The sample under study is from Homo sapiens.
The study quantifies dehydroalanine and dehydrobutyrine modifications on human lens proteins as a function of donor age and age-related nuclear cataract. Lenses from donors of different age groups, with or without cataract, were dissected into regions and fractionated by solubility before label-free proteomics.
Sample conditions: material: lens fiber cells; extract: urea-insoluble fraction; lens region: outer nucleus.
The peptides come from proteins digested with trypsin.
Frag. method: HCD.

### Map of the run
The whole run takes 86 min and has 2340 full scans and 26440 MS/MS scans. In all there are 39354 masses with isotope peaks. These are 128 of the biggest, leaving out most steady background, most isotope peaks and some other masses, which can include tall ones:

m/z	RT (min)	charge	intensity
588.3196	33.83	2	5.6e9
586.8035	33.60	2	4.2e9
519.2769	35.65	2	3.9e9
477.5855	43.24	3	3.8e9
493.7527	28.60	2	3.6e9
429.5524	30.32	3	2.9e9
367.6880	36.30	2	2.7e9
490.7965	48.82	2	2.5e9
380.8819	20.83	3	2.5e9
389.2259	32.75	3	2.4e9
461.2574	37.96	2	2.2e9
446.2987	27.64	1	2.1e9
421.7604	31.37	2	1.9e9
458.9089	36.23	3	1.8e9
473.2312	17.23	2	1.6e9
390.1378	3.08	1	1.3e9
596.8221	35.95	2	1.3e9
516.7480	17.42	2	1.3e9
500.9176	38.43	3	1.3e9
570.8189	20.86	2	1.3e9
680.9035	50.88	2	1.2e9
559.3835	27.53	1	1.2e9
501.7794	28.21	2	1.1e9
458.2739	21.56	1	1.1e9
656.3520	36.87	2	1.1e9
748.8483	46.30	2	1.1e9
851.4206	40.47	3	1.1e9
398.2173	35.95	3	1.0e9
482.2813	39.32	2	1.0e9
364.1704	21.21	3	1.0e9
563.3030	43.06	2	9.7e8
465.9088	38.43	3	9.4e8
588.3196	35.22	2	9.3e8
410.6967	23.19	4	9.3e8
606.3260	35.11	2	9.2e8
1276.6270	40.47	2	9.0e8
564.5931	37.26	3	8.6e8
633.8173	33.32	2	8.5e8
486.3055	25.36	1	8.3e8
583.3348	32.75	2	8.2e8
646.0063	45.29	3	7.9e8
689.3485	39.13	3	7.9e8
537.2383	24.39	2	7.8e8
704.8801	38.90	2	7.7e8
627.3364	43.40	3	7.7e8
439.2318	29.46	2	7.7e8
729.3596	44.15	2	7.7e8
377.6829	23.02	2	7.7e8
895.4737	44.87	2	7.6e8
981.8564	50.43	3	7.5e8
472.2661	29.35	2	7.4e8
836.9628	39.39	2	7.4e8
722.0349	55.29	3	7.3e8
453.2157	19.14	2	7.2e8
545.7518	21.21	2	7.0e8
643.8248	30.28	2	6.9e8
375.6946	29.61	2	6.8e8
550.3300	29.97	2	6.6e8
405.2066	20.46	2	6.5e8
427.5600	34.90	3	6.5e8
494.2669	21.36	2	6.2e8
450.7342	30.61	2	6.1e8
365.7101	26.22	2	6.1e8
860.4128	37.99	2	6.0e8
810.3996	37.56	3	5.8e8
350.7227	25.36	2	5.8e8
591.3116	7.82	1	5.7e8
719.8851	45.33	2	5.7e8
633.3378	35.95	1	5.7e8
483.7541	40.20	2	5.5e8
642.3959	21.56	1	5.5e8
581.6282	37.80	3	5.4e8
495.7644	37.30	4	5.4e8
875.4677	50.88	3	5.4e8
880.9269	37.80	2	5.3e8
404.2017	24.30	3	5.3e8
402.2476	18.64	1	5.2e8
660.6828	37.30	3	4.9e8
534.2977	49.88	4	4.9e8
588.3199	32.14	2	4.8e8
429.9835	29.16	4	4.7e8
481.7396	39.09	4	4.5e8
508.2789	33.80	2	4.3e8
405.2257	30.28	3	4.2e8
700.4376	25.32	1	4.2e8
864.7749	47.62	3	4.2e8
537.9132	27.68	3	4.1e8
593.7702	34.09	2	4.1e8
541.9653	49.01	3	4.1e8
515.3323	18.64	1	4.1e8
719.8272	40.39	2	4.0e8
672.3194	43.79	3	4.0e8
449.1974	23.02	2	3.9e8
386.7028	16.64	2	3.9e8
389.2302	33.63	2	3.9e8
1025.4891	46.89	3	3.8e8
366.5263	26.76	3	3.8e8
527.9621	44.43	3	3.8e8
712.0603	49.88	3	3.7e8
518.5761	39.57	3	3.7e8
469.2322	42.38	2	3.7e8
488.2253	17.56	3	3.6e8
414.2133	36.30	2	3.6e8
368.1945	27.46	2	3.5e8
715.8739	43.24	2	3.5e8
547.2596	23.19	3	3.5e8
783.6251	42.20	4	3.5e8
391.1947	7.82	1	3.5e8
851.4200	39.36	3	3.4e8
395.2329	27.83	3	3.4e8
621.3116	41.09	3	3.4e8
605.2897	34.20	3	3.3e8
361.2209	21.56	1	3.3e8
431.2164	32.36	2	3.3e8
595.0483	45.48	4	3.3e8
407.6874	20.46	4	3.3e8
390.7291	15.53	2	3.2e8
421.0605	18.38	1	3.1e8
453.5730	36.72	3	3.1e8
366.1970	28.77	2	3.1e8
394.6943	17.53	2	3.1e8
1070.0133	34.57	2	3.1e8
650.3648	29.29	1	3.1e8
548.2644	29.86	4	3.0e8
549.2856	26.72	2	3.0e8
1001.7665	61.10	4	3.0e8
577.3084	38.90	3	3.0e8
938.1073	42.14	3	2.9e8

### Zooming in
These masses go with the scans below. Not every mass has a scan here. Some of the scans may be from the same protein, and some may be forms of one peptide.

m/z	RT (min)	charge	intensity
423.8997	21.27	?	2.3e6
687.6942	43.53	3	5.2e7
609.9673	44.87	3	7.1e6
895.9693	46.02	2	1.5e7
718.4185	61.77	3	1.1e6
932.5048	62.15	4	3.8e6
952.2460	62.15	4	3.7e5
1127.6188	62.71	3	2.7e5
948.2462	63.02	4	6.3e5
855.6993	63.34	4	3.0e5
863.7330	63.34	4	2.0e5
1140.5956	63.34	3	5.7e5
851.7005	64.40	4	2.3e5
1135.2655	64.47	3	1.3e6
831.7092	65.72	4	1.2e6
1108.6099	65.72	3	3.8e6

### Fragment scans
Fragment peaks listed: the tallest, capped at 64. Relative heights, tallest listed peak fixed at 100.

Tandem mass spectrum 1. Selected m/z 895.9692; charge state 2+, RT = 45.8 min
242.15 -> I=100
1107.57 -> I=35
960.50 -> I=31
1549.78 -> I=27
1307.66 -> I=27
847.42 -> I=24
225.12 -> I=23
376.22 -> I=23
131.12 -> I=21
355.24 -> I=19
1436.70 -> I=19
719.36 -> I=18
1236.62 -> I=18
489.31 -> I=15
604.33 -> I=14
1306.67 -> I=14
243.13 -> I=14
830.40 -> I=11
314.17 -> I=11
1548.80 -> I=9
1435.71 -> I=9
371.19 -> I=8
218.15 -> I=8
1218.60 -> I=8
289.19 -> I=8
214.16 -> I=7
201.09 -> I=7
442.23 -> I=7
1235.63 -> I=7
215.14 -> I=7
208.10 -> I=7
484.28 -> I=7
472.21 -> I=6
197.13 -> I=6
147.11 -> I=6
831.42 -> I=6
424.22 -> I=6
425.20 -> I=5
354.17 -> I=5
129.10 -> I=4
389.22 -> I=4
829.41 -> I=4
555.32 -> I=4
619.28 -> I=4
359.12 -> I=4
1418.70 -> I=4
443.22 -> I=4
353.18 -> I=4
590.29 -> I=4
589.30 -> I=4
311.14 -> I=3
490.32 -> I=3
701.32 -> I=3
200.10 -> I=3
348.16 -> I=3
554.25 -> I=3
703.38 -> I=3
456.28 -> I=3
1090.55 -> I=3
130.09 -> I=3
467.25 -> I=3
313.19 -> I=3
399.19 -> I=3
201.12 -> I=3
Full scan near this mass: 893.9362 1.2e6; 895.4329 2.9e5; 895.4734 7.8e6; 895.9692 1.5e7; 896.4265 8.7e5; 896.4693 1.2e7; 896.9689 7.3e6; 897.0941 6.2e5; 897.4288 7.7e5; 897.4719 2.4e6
Marked peaks: 147.11 (y1), 218.15 (y2), 289.19 (y3), 376.22 (y4), 489.31 (y5), 604.33 (y6), 719.36 (y7), 847.42 (y8), 960.50 (y9), 1107.57 (y10), 1236.62 (y11), 1307.66 (y12), 1436.70 (y13), 1549.78 (y14), 242.15 (b2), 355.24 (b3), 484.28 (b4), 555.32 (b5), 129.10 (y1-H2O), 130.09 (y1-NH3), 201.12 (y2-NH3), 829.41 (y8-H2O), 830.40 (y8-NH3), 1090.55 (y10-NH3), 1218.60 (y11-H2O), 1418.70 (y13-H2O), 225.12 (b2-NH3), 467.25 (b4-NH3), 214.16 (a2), 456.28 (a4), 201.09 (EA internal), 215.14 (LE-CO internal), 243.13 (LE internal), 314.17 (LEA internal), 348.16 (AQ(deam)F internal), 353.18 (QLE-H2O internal), 359.12 (QDD internal), 371.19 (QLE internal), 389.22 (FLQ internal), 442.23 (QLEA internal), 472.21 (LQDD internal)
Putative peptide: LQLEAQ(deam)FLQDDISAAK
Confidence in the match: 85%
Could also be: LQLEAQFLQDDISAAK with an M+1 precursor - 15%
The extra dalton could be deamidation or an isotope peak.

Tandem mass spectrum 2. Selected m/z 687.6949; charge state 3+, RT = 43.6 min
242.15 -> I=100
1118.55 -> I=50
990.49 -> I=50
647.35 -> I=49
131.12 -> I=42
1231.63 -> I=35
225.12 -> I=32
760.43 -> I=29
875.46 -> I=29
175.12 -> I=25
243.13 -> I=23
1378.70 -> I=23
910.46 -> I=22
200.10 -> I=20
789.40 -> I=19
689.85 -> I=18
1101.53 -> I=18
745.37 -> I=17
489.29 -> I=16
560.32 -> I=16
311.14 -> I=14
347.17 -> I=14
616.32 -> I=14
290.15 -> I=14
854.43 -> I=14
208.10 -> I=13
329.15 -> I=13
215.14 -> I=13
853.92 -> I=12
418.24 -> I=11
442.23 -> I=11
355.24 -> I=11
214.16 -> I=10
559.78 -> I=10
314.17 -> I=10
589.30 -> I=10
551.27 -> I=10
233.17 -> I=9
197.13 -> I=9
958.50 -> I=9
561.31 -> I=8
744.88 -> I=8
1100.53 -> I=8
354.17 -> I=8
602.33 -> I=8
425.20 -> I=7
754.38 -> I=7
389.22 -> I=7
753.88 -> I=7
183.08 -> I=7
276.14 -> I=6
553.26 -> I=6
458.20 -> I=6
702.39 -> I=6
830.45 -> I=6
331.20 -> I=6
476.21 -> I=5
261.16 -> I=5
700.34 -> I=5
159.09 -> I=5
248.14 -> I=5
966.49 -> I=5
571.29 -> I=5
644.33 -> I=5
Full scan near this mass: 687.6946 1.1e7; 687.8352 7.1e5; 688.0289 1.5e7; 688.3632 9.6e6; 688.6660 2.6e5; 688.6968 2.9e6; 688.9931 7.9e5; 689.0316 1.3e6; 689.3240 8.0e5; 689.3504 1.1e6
Marked peaks: 175.12 (y1), 290.15 (y2), 418.24 (y3), 647.35 (y6), 760.43 (y7), 875.46 (y8), 990.49 (y9), 1118.55 (y10), 559.78 (y10++), 1231.63 (y11), 616.32 (y11++), 1378.70 (y12), 689.85 (y12++), 753.88 (y13++), 789.40 (y14++), 853.92 (y15++), 910.46 (y16++), 242.15 (b2), 355.24 (b3), 830.45 (b7), 1100.53 (y10-H2O), 1101.53 (y10-NH3), 551.27 (y10-NH3++), 744.88 (y13-H2O++), 745.37 (y13-NH3++), 225.12 (b2-NH3), 214.16 (a2), 200.10 (AQ internal), 215.14 (LE-CO internal), 233.17 (FL-CO internal), 243.13 (LE internal), 248.14 (QF-CO internal), 261.16 (FL internal), 276.14 (QF internal), 311.14 (EAQ-H2O internal), 314.17 (LEA internal), 329.15 (EAQ internal), 347.17 (AQF internal), 389.22 (QFL internal), 442.23 (QLEA internal), 476.21 (EAQF internal), 754.38 (y13++ isotope), 854.43 (y15++ isotope)
Putative peptide: LQLEAQFLQDDISAAKDR
Confidence in the match: 99%
Could also be: none in contention

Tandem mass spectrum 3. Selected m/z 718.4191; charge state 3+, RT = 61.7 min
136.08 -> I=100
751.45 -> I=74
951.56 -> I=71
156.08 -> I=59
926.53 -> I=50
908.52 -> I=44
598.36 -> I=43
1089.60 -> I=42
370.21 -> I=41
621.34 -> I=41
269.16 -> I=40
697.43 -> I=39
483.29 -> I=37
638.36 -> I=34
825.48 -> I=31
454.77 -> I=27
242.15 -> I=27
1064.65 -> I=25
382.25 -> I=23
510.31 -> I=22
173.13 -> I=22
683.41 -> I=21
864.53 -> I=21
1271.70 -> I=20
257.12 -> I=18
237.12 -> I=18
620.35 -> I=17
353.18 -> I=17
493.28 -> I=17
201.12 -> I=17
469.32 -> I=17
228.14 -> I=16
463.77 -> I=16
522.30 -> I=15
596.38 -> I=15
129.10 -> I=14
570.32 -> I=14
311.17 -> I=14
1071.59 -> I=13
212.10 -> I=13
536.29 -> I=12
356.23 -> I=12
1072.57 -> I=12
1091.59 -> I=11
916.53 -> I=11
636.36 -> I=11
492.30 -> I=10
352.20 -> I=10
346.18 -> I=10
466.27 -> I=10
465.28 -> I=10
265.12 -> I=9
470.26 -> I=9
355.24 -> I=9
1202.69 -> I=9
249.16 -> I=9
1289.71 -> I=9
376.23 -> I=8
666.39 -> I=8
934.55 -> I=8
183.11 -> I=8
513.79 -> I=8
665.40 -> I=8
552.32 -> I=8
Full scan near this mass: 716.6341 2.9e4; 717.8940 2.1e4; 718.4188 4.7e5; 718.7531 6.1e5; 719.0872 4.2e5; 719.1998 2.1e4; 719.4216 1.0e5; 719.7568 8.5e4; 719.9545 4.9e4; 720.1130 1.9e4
Marked peaks: 156.08 (y1), 269.16 (y2), 382.25 (y3), 510.31 (y4), 638.36 (y5), 751.45 (y6), 376.23 (y6++), 864.53 (y7), 951.56 (y8), 1064.65 (y9), 356.23 (b3), 469.32 (b4), 598.36 (b5), 697.43 (b6), 825.48 (b7), 926.53 (b8), 463.77 (b8++), 1089.60 (b9), 1289.71 (b11), 492.30 (y4-H2O), 493.28 (y4-NH3), 621.34 (y5-NH3), 311.17 (y5-NH3++), 908.52 (b8-H2O), 454.77 (b8-H2O++), 1071.59 (b9-H2O), 1072.57 (b9-NH3), 536.29 (b9-H2O++), 1271.70 (b11-H2O), 636.36 (b11-H2O++), 173.13 (IS-CO internal), 183.11 (IS-H2O internal), 201.12 (IS internal), 228.14 (NL internal), 237.12 (TY-CO internal), 242.15 (LQ internal), 257.12 (QQ internal), 265.12 (TY internal), 355.24 (ILQ internal), 370.21 (LQQ internal), 470.26 (NLLE internal), 483.29 (ILQQ internal), 136.08 (Y immonium)
Putative peptide: KNLLEVQTYISILQQIIH
Confidence in the match: 99%
Could also be: none in contention

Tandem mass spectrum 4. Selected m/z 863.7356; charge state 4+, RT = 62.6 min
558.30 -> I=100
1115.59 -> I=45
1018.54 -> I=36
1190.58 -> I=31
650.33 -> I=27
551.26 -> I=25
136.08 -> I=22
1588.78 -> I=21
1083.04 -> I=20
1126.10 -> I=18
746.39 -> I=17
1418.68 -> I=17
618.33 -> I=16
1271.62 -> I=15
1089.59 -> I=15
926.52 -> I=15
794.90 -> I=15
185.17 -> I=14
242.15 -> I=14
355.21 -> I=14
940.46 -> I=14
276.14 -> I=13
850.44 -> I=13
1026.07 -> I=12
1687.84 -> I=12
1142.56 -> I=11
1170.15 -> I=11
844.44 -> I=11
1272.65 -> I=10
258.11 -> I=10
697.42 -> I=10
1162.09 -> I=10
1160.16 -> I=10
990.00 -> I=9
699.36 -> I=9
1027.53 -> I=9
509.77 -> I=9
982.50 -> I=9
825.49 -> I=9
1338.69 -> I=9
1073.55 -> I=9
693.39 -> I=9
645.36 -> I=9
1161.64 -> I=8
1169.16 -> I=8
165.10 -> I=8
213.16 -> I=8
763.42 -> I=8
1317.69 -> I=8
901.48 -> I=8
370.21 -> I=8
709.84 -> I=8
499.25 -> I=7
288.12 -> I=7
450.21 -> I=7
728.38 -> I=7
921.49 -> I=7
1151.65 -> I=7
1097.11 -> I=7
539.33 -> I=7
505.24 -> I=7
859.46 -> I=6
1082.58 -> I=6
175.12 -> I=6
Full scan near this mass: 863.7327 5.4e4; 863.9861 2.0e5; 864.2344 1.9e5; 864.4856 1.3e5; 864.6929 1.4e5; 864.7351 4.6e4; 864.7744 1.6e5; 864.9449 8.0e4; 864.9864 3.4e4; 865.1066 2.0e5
Relative to scan 3, the neutral mass is about 1298.68 Da heavier. The peaks in common include that scan's b6, b7 and b9.
Marked peaks: 175.12 (y1), 450.21 (y4), 551.26 (y5), 276.14 (y5++), 650.33 (y6), 763.42 (y7), 850.44 (y8), 921.49 (y9), 1018.54 (y10), 509.77 (y10++), 1115.59 (y11), 558.30 (y11++), 1317.69 (y13), 697.42 (b6), 825.49 (b7), 1089.59 (b9), 645.36 (b11++), 1169.16 (b20++), 746.39 (y7-NH3), 693.39 (b12-NH3++), 1160.16 (b20-H2O++), 185.17 (IV-CO internal), 213.16 (IV internal), 242.15 (LQ internal), 370.21 (LQQ internal), 136.08 (Y immonium)
Putative peptide: KNLLEVQTYISILQQIIHTTPPASIVTSGMR
Confidence in the match: 99%
Could also be: none in contention

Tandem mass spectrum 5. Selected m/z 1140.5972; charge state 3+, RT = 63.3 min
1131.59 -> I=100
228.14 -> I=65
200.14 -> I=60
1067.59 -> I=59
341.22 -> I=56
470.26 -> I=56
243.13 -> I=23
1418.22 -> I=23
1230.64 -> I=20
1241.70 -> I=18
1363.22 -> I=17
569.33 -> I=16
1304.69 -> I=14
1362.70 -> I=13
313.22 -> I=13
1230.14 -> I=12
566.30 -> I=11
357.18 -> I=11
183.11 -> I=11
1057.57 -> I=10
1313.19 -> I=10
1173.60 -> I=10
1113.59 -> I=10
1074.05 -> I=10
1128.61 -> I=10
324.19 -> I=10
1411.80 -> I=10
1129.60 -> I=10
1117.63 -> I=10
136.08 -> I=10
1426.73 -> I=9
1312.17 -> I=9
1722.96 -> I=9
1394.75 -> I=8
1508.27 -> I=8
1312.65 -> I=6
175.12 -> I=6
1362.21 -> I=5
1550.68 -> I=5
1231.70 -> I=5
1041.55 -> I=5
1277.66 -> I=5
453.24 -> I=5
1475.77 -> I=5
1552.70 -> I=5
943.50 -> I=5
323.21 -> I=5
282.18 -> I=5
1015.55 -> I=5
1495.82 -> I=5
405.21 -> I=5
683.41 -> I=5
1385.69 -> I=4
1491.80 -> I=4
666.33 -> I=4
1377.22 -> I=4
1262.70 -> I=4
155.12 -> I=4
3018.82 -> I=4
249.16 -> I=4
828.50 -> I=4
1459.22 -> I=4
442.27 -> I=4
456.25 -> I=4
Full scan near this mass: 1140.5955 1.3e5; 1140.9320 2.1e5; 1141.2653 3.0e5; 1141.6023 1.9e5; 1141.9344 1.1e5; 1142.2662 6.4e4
Marked peaks: 175.12 (y1), 666.33 (y6), 1131.59 (y11), 566.30 (y11++), 1173.60 (y21++), 1230.14 (y22++), 1362.21 (y24++), 1475.77 (y26++), 228.14 (b2), 341.22 (b3), 470.26 (b4), 569.33 (b5), 1277.66 (b22++), 1067.59 (y11-CH4SO), 323.21 (b3-H2O), 324.19 (b3-NH3), 453.24 (b4-NH3), 1057.57 (b9-NH3), 200.14 (a2), 313.22 (a3), 442.27 (a4), 243.13 (LE internal), 357.18 (EVQ internal), 136.08 (Y immonium), 1230.64 (y22++ isotope), 1362.70 (y24++ isotope)
Putative peptide: NLLEVQTYISILQQIIHTT(ph)PPASIVTSGM(ox)R
Confidence in the match: 60%
Could also be: NLLEVQTYISILQQIIHT(ph)TPPASIVTSGM(ox)R - 20%; NLLEVQTYIS(ph)ILQQIIHTTPPASIVTSGM(ox)R - 5%; other - 15%
Positional isomers that this scan does not fully resolve.

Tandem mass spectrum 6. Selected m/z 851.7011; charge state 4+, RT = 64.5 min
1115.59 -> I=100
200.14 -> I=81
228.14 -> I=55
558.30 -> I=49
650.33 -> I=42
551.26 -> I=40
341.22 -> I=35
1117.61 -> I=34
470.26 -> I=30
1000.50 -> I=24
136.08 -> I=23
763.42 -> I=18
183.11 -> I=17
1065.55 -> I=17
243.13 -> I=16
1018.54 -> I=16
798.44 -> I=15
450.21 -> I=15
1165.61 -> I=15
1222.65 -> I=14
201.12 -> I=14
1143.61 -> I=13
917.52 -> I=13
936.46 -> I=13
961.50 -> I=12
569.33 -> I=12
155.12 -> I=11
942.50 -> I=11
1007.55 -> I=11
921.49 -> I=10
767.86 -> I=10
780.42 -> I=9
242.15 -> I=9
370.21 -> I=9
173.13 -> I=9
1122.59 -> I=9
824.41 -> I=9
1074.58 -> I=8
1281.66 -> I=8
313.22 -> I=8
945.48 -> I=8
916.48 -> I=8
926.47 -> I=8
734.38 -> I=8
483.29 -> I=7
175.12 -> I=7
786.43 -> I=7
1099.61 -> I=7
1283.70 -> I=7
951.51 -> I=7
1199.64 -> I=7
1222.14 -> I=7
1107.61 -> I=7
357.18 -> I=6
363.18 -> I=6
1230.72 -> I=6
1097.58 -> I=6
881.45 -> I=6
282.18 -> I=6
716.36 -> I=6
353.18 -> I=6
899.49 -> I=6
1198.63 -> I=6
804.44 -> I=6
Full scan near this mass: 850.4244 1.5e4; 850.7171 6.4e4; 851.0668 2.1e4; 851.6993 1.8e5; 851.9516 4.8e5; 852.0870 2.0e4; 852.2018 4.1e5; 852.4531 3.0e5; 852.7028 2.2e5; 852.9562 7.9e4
Compared with scan 4, this peptide measures about 48.14 Da lighter. Recurring here: that scan's y4, y5, y6, y7, y9, y10, y11 and y11++.
Marked peaks: 175.12 (y1), 363.18 (y3), 450.21 (y4), 551.26 (y5), 650.33 (y6), 763.42 (y7), 921.49 (y9), 1018.54 (y10), 1115.59 (y11), 558.30 (y11++), 767.86 (y14++), 824.41 (y15++), 1065.55 (y19++), 1165.61 (y21++), 1222.14 (y22++), 228.14 (b2), 341.22 (b3), 470.26 (b4), 569.33 (b5), 798.44 (b7), 961.50 (b8), 1074.58 (b9), 1097.58 (y11-H2O), 1198.63 (y12-H3PO4), 936.46 (y17-NH3++), 1000.50 (y18-NH3++), 780.42 (b7-H2O), 1143.61 (b10-H2O), 200.14 (a2), 313.22 (a3), 173.13 (IS-CO internal), 183.11 (IS-H2O internal), 201.12 (IS internal), 242.15 (LQ internal), 243.13 (LE internal), 353.18 (PPAS internal), 357.18 (EVQ internal), 370.21 (LQQ internal), 483.29 (ILQQ internal), 136.08 (Y immonium), 1222.65 (y22++ isotope)
Putative peptide: NLLEVQTYISILQQIIHTT(ph)PPASIVTSGMR
Confidence in the match: 90%
Could also be: NLLEVQTYISILQQIIHT(ph)TPPASIVTSGMR - 5%
Positional isomers that this scan does not fully resolve.

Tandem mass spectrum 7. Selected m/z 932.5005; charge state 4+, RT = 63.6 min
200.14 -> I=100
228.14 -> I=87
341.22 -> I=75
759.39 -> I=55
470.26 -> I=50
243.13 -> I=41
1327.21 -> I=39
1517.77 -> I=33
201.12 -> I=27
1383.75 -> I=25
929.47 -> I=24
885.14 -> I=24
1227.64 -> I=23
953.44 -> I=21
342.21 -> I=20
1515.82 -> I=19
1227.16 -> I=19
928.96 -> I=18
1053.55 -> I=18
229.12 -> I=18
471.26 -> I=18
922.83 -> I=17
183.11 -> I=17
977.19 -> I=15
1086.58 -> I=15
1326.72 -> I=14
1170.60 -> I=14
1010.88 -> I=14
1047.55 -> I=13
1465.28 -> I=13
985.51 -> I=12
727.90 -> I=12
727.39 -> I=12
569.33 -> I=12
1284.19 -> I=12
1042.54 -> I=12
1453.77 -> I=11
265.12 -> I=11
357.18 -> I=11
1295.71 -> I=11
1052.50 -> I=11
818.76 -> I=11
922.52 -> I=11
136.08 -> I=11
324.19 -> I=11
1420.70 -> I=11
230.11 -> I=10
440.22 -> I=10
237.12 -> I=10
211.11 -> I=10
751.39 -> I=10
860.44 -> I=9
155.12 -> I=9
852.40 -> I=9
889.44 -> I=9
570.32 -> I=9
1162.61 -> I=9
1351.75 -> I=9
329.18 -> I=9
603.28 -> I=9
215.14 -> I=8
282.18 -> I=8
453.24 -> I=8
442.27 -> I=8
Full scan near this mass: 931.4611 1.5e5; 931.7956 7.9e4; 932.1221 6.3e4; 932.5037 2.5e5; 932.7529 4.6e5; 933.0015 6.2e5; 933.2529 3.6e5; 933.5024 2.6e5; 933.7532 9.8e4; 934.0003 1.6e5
Against scan 6, this peptide measures about 323.20 Da heavier. The peaks in common include that scan's b2, b3, b4 and b5. Moved by the same mass, divided by the ion's charge: scan 6's y19++ to 1227.16 (y22++ here), y21++ to 1327.21 (y24++ here), y22++ to 1383.75 (y25++ here).
Marked peaks: 852.40 (y7), 953.44 (y8), 1052.50 (y9), 1420.70 (y13), 1517.77 (y14), 759.39 (y14++), 860.44 (y16++), 928.96 (y17++), 985.51 (y18++), 1170.60 (y21++), 1227.16 (y22++), 1327.21 (y24++), 885.14 (y24+++), 1383.75 (y25++), 922.83 (y25+++), 1465.28 (y26++), 977.19 (y26+++), 1515.82 (y27++), 1010.88 (y27+++), 1053.55 (y28+++), 1086.58 (y29+++), 228.14 (b2), 341.22 (b3), 470.26 (b4), 569.33 (b5), 889.44 (y8-CH4SO), 1453.77 (y14-CH4SO), 727.39 (y14-CH4SO++), 1351.75 (y25-CH4SO++), 211.11 (b2-NH3), 324.19 (b3-NH3), 453.24 (b4-NH3), 200.14 (a2), 442.27 (a4), 183.11 (IS-H2O internal), 201.12 (IS internal), 215.14 (LE-CO internal), 229.12 (EV internal), 230.11 (QT internal), 237.12 (TY-CO internal), 243.13 (LE internal), 265.12 (TY internal), 329.18 (VQT internal), 342.21 (LEV internal), 357.18 (EVQ internal), 136.08 (Y immonium), 929.47 (y17++ isotope)
Putative peptide: NLLEVQTYISILQ(deam)QIIHTTPPASIVTSGM(ox)REEK
Confidence in the match: 55%
Could also be: NLLEVQTYISILQQ(deam)IIHTTPPASIVTSGM(ox)REEK - 40%
Positional isomers that this scan does not fully resolve.

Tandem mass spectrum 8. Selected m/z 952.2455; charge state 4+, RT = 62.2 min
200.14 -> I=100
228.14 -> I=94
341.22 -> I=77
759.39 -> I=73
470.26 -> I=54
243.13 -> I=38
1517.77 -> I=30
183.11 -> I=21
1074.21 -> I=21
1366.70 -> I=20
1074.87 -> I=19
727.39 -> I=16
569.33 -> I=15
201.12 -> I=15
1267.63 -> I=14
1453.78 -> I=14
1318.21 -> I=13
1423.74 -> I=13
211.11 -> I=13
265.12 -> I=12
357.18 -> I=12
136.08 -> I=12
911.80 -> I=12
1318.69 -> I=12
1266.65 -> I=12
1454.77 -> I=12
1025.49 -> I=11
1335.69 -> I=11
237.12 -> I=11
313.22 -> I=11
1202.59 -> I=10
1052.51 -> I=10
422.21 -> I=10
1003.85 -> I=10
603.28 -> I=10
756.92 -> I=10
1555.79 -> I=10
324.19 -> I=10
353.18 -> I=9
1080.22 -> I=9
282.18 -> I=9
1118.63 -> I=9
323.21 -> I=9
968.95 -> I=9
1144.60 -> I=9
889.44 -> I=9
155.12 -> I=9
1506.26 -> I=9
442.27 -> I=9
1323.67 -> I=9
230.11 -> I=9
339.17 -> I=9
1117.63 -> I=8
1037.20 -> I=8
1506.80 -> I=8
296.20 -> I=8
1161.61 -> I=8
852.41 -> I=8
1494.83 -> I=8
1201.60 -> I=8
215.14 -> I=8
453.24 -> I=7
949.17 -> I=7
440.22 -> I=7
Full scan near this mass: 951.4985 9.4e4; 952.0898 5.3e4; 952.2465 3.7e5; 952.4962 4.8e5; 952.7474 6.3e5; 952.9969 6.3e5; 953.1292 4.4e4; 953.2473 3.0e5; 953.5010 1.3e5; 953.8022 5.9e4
Compared with scan 6, the neutral mass is about 402.18 Da heavier. Shared peaks include that scan's b2, b3, b4 and b5. Moved by the same mass, divided by the ion's charge: that scan's y6 to 1052.51 (y9 here), y9 to 1323.67 (y12 here), y11 to 1517.77 (y14 here), y11++ to 759.39 (y14++ here), y14++ to 968.95 (y17++ here).
Marked peaks: 1052.51 (y9), 1323.67 (y12), 1517.77 (y14), 759.39 (y14++), 968.95 (y17++), 1025.49 (y18++), 1266.65 (y22++), 1366.70 (y24++), 949.17 (y25+++), 1037.20 (y27+++), 228.14 (b2), 341.22 (b3), 470.26 (b4), 569.33 (b5), 1161.61 (b10), 889.44 (y8-CH4SO), 727.39 (y14-CH4SO++), 211.11 (b2-NH3), 323.21 (b3-H2O), 324.19 (b3-NH3), 453.24 (b4-NH3), 1144.60 (b10-NH3), 200.14 (a2), 313.22 (a3), 442.27 (a4), 183.11 (IS-H2O internal), 201.12 (IS internal), 215.14 (LE-CO internal), 230.11 (QT internal), 237.12 (TY-CO internal), 243.13 (LE internal), 265.12 (TY internal), 339.17 (EVQ-H2O internal), 353.18 (PPAS internal), 357.18 (EVQ internal), 136.08 (Y immonium)
Putative peptide: NLLEVQTYISILQQIIHTT(ph)PPASIVTSGM(ox)REEK
Confidence in the match: 65%
Could also be: NLLEVQTYISILQQIIHT(ph)TPPASIVTSGM(ox)REEK - 25%
Positional isomers that this scan does not fully resolve.

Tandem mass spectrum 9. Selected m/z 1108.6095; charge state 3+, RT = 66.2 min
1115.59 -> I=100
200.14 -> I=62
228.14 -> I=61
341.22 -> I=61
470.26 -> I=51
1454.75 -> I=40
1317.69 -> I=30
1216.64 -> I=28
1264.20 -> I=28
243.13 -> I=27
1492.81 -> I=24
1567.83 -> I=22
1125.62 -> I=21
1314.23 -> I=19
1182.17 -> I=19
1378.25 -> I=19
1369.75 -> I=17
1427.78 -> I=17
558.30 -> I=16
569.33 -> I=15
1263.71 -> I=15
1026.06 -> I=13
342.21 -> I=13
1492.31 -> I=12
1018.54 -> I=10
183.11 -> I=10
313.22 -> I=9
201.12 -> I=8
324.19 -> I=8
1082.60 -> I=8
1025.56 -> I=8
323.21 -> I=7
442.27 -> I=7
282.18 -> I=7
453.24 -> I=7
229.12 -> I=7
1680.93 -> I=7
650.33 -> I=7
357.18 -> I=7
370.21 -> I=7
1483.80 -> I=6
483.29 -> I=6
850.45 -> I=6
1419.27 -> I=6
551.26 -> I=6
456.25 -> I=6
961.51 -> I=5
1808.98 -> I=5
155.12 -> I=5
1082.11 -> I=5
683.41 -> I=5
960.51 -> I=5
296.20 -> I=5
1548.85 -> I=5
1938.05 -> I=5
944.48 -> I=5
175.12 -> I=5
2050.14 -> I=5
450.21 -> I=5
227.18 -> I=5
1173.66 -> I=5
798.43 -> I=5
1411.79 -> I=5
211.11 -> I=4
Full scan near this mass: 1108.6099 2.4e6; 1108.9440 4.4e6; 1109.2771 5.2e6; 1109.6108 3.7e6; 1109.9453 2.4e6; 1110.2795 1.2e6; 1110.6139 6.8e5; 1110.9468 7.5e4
Compared with scan 6, this peptide measures about 79.97 Da lighter. The peaks in common include scan 6's b8, y1, y4, y5, y6, y10, y11 and y11++. Moved by the same mass, divided by the ion's charge: that scan's y19++ to 1025.56, y21++ to 1125.62, y22++ to 1182.17.
Marked peaks: 175.12 (y1), 450.21 (y4), 551.26 (y5), 650.33 (y6), 850.45 (y8), 1018.54 (y10), 1115.59 (y11), 558.30 (y11++), 1216.64 (y12), 1317.69 (y13), 1454.75 (y14), 1567.83 (y15), 1680.93 (y16), 1808.98 (y17), 2050.14 (y19), 1025.56 (y19++), 1082.11 (y20++), 1125.62 (y21++), 1182.17 (y22++), 1263.71 (y23++), 1314.23 (y24++), 1378.25 (y25++), 1427.78 (y26++), 1492.31 (y27++), 1548.85 (y28++), 228.14 (b2), 341.22 (b3), 470.26 (b4), 569.33 (b5), 798.43 (b7), 961.51 (b8), 960.51 (y18-NH3++), 1173.66 (y22-NH3++), 1419.27 (y26-NH3++), 1483.80 (y27-NH3++), 211.11 (b2-NH3), 323.21 (b3-H2O), 324.19 (b3-NH3), 453.24 (b4-NH3), 944.48 (b8-NH3), 200.14 (a2), 313.22 (a3), 442.27 (a4), 183.11 (IS-H2O internal), 201.12 (IS internal), 227.18 (LL internal), 229.12 (EV internal), 243.13 (LE internal), 342.21 (LEV internal), 357.18 (EVQ internal), 370.21 (LQQ internal), 483.29 (ILQQ internal), 1026.06 (y19++ isotope), 1082.60 (y20++ isotope), 1264.20 (y23++ isotope), 1492.81 (y27++ isotope)
Putative peptide: NLLEVQTYISILQQIIHTTPPASIVTSGMR
Confidence in the match: 99%
Could also be: none in contention

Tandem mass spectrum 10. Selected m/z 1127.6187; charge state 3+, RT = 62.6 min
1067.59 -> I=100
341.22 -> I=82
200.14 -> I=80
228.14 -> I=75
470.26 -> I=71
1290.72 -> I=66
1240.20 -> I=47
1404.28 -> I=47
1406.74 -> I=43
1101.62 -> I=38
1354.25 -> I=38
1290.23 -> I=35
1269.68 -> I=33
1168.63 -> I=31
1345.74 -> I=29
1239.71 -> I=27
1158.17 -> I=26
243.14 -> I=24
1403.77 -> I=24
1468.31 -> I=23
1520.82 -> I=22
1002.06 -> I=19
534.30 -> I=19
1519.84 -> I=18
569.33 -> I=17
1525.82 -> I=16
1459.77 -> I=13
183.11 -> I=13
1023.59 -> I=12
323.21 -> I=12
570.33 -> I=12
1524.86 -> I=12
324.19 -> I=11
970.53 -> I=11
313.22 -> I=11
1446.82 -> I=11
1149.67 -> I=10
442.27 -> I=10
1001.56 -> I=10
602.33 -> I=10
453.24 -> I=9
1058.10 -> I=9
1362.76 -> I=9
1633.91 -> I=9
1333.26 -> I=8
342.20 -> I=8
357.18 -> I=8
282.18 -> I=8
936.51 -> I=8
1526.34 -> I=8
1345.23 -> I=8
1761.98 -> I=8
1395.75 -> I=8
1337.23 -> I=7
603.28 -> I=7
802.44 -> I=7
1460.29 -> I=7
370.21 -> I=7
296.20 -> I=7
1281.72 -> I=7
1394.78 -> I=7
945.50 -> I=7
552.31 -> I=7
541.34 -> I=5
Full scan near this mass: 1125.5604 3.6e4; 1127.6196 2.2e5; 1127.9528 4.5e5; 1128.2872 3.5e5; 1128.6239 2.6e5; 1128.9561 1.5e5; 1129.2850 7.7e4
Marked peaks: 1520.82 (y27++), 1633.91 (y29++), 228.14 (b2), 341.22 (b3), 470.26 (b4), 569.33 (b5), 1101.62 (y20-H2O++), 323.21 (b3-H2O), 324.19 (b3-NH3), 453.24 (b4-NH3), 552.31 (b5-NH3), 200.14 (a2), 313.22 (a3), 442.27 (a4), 541.34 (a5), 342.20 (LEV internal), 357.18 (EVQ internal), 370.21 (LQQ internal)
Putative peptide: NLLEVQTYISILQQIIH(cam)TTPPASIVTSGMR
Confidence in the match: 20%
Could also be: NLLEVQTYISILQQIIHTTPPASIVTSGM(cam)R - 5%; other - 75%
Positional isomers that this scan does not fully resolve.

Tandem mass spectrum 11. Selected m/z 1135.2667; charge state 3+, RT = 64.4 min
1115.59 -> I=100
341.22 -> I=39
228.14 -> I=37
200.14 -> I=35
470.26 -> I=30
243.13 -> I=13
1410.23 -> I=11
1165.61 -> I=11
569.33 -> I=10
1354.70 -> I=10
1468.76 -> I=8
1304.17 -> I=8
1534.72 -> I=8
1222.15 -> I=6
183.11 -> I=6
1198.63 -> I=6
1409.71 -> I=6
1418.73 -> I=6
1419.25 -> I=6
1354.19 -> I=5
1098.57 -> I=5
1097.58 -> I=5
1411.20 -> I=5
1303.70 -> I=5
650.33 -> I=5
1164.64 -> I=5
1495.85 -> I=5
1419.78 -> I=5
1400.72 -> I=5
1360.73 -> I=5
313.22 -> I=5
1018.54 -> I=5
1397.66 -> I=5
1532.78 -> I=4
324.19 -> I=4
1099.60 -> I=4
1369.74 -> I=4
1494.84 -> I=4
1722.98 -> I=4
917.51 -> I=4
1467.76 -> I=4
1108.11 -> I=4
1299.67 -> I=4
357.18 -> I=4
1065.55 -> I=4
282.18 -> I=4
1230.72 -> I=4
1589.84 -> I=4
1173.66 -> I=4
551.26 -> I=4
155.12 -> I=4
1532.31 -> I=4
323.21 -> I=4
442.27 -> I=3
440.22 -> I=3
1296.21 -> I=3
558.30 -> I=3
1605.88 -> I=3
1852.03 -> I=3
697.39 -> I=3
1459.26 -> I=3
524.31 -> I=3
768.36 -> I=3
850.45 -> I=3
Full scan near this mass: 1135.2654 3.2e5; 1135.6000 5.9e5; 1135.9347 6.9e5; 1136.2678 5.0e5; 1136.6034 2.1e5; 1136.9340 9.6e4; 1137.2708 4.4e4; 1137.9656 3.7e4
The same neutral mass as scan 6, in a different charge state and at about the same time. Recurring here: scan 6's y5, y6, y10, y11, y11++, y19++, y21++ and y22++.
Marked peaks: 551.26 (y5), 650.33 (y6), 850.45 (y8), 1018.54 (y10), 1115.59 (y11), 558.30 (y11++), 1397.66 (y13), 1534.72 (y14), 1065.55 (y19++), 1165.61 (y21++), 1222.15 (y22++), 1354.19 (y24++), 1467.76 (y26++), 1532.31 (y27++), 228.14 (b2), 341.22 (b3), 470.26 (b4), 569.33 (b5), 697.39 (b6), 1097.58 (y11-H2O), 1098.57 (y11-NH3), 1198.63 (y12-H3PO4), 1299.67 (y13-H3PO4), 1409.71 (y25-NH3++), 1459.26 (y26-NH3++), 323.21 (b3-H2O), 324.19 (b3-NH3), 200.14 (a2), 313.22 (a3), 442.27 (a4), 243.13 (LE internal), 357.18 (EVQ internal), 1354.70 (y24++ isotope)
Putative peptide: NLLEVQTYISILQQIIHTT(ph)PPASIVTSGMR
Confidence in the match: 95%
Could also be: none in contention

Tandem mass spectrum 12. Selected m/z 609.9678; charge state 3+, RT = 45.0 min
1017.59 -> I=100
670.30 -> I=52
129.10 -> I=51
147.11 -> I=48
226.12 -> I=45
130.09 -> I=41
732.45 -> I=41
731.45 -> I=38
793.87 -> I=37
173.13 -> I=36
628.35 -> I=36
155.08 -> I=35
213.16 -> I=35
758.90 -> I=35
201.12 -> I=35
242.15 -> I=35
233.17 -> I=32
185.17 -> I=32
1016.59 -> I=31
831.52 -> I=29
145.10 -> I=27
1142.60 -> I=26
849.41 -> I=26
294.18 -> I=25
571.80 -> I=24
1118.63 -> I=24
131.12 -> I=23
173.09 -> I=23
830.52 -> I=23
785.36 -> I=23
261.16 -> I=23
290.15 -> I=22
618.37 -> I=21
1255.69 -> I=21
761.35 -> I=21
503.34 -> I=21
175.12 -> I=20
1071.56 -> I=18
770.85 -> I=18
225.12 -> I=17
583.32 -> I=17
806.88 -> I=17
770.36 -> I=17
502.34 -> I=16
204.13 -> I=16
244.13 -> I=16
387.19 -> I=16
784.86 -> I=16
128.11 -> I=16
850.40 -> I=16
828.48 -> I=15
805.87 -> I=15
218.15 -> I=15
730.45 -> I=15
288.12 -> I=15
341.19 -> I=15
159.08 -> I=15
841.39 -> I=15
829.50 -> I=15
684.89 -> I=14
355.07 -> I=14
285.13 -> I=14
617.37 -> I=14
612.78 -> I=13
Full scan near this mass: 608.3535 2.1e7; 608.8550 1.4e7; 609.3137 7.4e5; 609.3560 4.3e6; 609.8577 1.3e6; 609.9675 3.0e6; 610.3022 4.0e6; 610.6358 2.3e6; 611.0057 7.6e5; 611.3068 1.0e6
Marked peaks: 147.11 (y1), 218.15 (y2), 145.10 (y3++), 242.15 (b2), 129.10 (y1-H2O), 130.09 (y1-NH3), 201.12 (y2-NH3), 784.86 (y14-H2O++), 785.36 (y14-NH3++), 225.12 (b2-NH3)
Putative peptide: LQLEAQFLQDDISAAK, carrying a calcium ion in place of two protons (+37.947 Da) at an undetermined site
Confidence in the match: 30%
Could also be: other - 70%

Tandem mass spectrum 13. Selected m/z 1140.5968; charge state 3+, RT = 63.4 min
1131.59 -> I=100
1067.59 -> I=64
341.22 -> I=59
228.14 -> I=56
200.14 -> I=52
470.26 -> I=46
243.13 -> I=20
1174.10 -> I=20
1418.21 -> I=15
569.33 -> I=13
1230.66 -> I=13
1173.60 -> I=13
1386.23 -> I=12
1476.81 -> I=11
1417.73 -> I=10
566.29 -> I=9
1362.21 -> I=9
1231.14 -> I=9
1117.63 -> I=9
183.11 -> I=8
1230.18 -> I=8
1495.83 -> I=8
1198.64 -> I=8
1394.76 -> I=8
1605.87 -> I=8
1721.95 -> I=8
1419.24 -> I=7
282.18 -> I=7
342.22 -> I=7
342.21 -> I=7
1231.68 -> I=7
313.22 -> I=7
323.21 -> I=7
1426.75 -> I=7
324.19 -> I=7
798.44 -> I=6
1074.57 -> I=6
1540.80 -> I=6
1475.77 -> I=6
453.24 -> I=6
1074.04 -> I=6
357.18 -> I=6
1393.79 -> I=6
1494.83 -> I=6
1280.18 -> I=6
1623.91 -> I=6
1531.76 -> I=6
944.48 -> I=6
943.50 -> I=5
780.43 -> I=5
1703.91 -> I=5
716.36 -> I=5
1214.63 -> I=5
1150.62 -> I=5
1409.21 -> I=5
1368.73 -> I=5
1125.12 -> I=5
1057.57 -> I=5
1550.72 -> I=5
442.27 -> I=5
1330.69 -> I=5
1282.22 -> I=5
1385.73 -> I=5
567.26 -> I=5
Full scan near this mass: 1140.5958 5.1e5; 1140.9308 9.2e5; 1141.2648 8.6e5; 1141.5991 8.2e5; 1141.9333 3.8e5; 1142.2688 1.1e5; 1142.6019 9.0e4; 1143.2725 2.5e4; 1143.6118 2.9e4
Compared with scan 11, this peptide measures about 15.99 Da heavier. The peaks in common include that scan's b2, b3, b4 and b5. Shifted by that mass, divided by the ion's charge: that scan's y5 to 567.26, y11 to 1131.59, y11++ to 566.29, y14 to 1550.72, y21++ to 1173.60.
Marked peaks: 567.26 (y5), 1131.59 (y11), 566.29 (y11++), 1550.72 (y14), 1173.60 (y21++), 1362.21 (y24++), 1475.77 (y26++), 228.14 (b2), 341.22 (b3), 470.26 (b4), 569.33 (b5), 798.44 (b7), 1067.59 (y11-CH4SO), 1214.63 (y12-H3PO4), 1531.76 (y27-NH3++), 323.21 (b3-H2O), 324.19 (b3-NH3), 453.24 (b4-NH3), 780.43 (b7-H2O), 943.50 (b8-H2O), 944.48 (b8-NH3), 1057.57 (b9-NH3), 1368.73 (b24-H2O++), 200.14 (a2), 313.22 (a3), 442.27 (a4), 243.13 (LE internal), 357.18 (EVQ internal), 1174.10 (y21++ isotope)
Putative peptide: NLLEVQTYISILQQIIHTT(ph)PPASIVTSGM(ox)R
Confidence in the match: 85%
Could also be: other - 15%

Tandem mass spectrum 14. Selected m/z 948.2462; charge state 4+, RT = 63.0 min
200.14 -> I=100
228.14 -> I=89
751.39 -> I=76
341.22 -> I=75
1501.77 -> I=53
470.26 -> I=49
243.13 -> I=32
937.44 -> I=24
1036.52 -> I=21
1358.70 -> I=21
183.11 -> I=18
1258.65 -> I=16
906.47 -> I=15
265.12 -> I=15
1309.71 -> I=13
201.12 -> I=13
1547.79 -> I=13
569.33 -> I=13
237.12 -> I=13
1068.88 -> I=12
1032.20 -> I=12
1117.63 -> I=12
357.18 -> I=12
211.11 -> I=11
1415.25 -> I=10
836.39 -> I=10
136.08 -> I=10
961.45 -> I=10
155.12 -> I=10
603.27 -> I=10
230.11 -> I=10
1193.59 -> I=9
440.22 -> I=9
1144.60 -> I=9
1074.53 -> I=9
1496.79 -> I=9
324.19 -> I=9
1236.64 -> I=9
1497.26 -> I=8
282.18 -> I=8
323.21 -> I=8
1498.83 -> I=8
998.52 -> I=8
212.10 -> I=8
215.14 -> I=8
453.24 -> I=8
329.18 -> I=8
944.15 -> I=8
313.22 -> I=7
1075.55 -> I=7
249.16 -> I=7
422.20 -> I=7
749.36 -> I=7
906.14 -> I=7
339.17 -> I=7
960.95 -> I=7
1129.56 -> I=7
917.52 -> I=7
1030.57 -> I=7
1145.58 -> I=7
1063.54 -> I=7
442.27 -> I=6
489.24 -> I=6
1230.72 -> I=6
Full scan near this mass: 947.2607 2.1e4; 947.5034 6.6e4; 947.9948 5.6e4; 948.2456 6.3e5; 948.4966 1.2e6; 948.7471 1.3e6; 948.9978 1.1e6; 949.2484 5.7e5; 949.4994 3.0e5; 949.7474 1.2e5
Relative to scan 11, the neutral mass is about 386.18 Da heavier. Shared peaks include that scan's b2, b3, b4 and b5. Shifted by that mass, divided by the ion's charge: scan 11's y5 to 937.44 (y8 here), y6 to 1036.52 (y9 here), y8 to 1236.64 (y11 here), y11 to 1501.77 (y14 here), y11++ to 751.39 (y14++ here).
Marked peaks: 749.36 (y6), 836.39 (y7), 937.44 (y8), 1036.52 (y9), 1236.64 (y11), 1501.77 (y14), 751.39 (y14++), 960.95 (y17++), 1258.65 (y22++), 1358.70 (y24++), 906.14 (y24+++), 1415.25 (y25++), 1496.79 (y26++), 1074.53 (y28+++), 228.14 (b2), 341.22 (b3), 470.26 (b4), 569.33 (b5), 1129.56 (y20-NH3++), 1193.59 (y21-NH3++), 1309.71 (y24-H3PO4++), 211.11 (b2-NH3), 323.21 (b3-H2O), 324.19 (b3-NH3), 453.24 (b4-NH3), 1144.60 (b10-NH3), 1498.83 (b13-NH3), 200.14 (a2), 313.22 (a3), 442.27 (a4), 183.11 (IS-H2O internal), 201.12 (IS internal), 212.10 (QT-H2O internal), 215.14 (LE-CO internal), 230.11 (QT internal), 237.12 (TY-CO internal), 243.13 (LE internal), 265.12 (TY internal), 329.18 (VQT internal), 339.17 (EVQ-H2O internal), 357.18 (EVQ internal), 136.08 (Y immonium), 961.45 (y17++ isotope)
Putative peptide: NLLEVQTYISILQQIIHTT(ph)PPASIVTSGMREEK
Confidence in the match: 60%
Could also be: NLLEVQTYISILQQIIHT(ph)TPPASIVTSGMREEK - 25%
Positional isomers that this scan does not fully resolve.

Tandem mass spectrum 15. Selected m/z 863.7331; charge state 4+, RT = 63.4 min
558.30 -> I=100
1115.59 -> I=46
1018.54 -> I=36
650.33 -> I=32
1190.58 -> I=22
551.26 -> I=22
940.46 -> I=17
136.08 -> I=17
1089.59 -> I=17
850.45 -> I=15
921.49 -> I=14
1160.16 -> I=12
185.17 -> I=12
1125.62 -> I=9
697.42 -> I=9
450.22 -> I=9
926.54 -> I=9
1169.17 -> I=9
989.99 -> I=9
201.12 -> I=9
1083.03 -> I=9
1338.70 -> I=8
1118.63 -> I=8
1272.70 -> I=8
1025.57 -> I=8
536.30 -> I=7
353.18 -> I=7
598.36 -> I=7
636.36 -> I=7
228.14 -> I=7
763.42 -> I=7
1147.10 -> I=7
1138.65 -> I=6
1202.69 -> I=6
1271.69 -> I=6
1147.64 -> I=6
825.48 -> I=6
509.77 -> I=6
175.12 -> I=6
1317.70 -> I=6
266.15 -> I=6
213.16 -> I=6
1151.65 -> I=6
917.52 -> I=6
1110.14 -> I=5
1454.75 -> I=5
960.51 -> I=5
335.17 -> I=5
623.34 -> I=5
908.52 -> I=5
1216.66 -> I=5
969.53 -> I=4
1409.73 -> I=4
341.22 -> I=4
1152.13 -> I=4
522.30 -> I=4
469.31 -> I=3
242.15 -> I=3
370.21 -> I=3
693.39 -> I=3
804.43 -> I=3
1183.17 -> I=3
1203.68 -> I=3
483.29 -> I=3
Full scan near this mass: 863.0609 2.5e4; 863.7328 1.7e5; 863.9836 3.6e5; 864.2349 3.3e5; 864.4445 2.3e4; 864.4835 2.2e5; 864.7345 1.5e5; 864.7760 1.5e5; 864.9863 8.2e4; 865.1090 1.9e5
The same precursor as scan 4. Shared peaks include scan 4's y7, y8, y9, y10, y10++, y11, y11++ and y13.
Marked peaks: 175.12 (y1), 450.22 (y4), 551.26 (y5), 650.33 (y6), 763.42 (y7), 850.45 (y8), 921.49 (y9), 1018.54 (y10), 509.77 (y10++), 1115.59 (y11), 558.30 (y11++), 1317.70 (y13), 1454.75 (y14), 1025.57 (y19++), 1125.62 (y21++), 469.31 (b4), 598.36 (b5), 697.42 (b6), 825.48 (b7), 926.54 (b8), 1089.59 (b9), 1202.69 (b10), 1118.63 (b19++), 1169.17 (b20++), 960.51 (y18-NH3++), 908.52 (b8-H2O), 536.30 (b9-H2O++), 1271.69 (b11-H2O), 1272.70 (b11-NH3), 636.36 (b11-H2O++), 693.39 (b12-NH3++), 1110.14 (b19-NH3++), 1160.16 (b20-H2O++), 185.17 (IV-CO internal), 201.12 (IS internal), 213.16 (IV internal), 228.14 (NL internal), 242.15 (LQ internal), 266.15 (PPA internal), 341.22 (NLL internal), 353.18 (PPAS internal), 370.21 (LQQ internal), 483.29 (ILQQ internal), 136.08 (Y immonium)
Putative peptide: KNLLEVQTYISILQQIIHTTPPASIVTSGMR
Confidence in the match: 99%
Could also be: none in contention

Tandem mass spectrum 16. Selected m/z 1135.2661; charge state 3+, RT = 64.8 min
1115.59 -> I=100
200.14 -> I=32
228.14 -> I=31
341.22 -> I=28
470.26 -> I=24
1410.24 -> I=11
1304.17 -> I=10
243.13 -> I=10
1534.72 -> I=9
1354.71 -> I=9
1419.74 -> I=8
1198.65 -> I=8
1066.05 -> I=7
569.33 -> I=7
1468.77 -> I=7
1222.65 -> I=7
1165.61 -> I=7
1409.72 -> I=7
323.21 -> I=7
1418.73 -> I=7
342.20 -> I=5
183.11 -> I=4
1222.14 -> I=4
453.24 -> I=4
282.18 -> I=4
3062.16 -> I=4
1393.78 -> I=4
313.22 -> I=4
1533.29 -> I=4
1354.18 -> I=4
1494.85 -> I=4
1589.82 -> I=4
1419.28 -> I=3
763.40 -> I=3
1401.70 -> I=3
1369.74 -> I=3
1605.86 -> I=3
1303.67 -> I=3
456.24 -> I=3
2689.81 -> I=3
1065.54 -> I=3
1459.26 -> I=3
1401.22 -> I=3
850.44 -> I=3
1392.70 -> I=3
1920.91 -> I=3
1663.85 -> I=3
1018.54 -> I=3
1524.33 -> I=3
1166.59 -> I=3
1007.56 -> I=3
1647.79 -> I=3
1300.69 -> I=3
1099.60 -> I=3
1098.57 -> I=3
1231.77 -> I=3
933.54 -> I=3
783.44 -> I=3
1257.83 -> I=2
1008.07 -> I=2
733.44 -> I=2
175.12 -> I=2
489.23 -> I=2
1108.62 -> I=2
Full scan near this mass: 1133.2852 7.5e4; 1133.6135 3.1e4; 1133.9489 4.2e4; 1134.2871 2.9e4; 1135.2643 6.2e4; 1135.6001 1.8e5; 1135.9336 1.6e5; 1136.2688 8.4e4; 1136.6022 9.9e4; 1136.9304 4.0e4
The same neutral mass as scan 6, at another charge and at about the same time. The peaks in common include scan 6's b5, y1, y7, y10, y11, y19++, y21++ and y22++.
Marked peaks: 175.12 (y1), 763.40 (y7), 850.44 (y8), 1018.54 (y10), 1115.59 (y11), 1534.72 (y14), 1647.79 (y15), 1065.54 (y19++), 1165.61 (y21++), 1222.14 (y22++), 1303.67 (y23++), 1354.18 (y24++), 228.14 (b2), 341.22 (b3), 470.26 (b4), 569.33 (b5), 1098.57 (y11-NH3), 1198.65 (y12-H3PO4), 1409.72 (y25-NH3++), 1459.26 (y26-NH3++), 323.21 (b3-H2O), 453.24 (b4-NH3), 1418.73 (b25-NH3++), 1468.77 (b26-H2O++), 200.14 (a2), 313.22 (a3), 243.13 (LE internal), 342.20 (LEV internal), 1066.05 (y19++ isotope), 1304.17 (y23++ isotope)
Putative peptide: NLLEVQTYISILQQIIHTT(ph)PPASIVTSGMR
Confidence in the match: 75%
Could also be: NLLEVQTYISILQQIIHT(ph)TPPASIVTSGMR - 20%
Positional isomers that this scan does not fully resolve.

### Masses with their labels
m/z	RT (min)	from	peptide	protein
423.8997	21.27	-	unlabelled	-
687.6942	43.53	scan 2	LQLEAQFLQDDISAAKDR	BFSP1
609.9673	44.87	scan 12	LQLEAQFLQDDISAAK with a calcium ion in place of two protons (+37.947 Da); the site is not settled (only a guess)	BFSP1, if the peptide is right
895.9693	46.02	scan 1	LQLEAQ(deam)FLQDDISAAK	BFSP1
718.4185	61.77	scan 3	KNLLEVQTYISILQQIIH	BFSP1
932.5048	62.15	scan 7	NLLEVQTYISILQ(deam)QIIHTTPPASIVTSGM(ox)REEK (site uncertain)	BFSP1
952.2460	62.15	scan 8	NLLEVQTYISILQQIIHTT(ph)PPASIVTSGM(ox)REEK (site uncertain)	BFSP1
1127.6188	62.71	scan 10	NLLEVQTYISILQQIIH(cam)TTPPASIVTSGMR (only a guess)	BFSP1, if the peptide is right
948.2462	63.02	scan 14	NLLEVQTYISILQQIIHTT(ph)PPASIVTSGMREEK (site uncertain)	BFSP1
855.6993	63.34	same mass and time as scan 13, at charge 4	NLLEVQTYISILQQIIHTT(ph)PPASIVTSGM(ox)R	BFSP1
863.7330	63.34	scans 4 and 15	KNLLEVQTYISILQQIIHTTPPASIVTSGMR	BFSP1
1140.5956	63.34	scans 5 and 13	NLLEVQTYISILQQIIHTT(ph)PPASIVTSGM(ox)R	BFSP1
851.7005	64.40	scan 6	NLLEVQTYISILQQIIHTT(ph)PPASIVTSGMR (site uncertain)	BFSP1
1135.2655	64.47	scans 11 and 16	NLLEVQTYISILQQIIHTT(ph)PPASIVTSGMR	BFSP1
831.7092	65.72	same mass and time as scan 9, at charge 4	NLLEVQTYISILQQIIHTTPPASIVTSGMR	BFSP1
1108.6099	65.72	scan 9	NLLEVQTYISILQQIIHTTPPASIVTSGMR	BFSP1

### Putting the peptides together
- Scans 1, 2, 3, 4, 5, 6, 7, 8, 9, 11, 13, 14, 15 and 16: 6 peptides of Filensin (BFSP1, Q12934). These scans cover residues 158-175 and 178-211 of its 665 residues. Scans 10 and 12 may belong here too.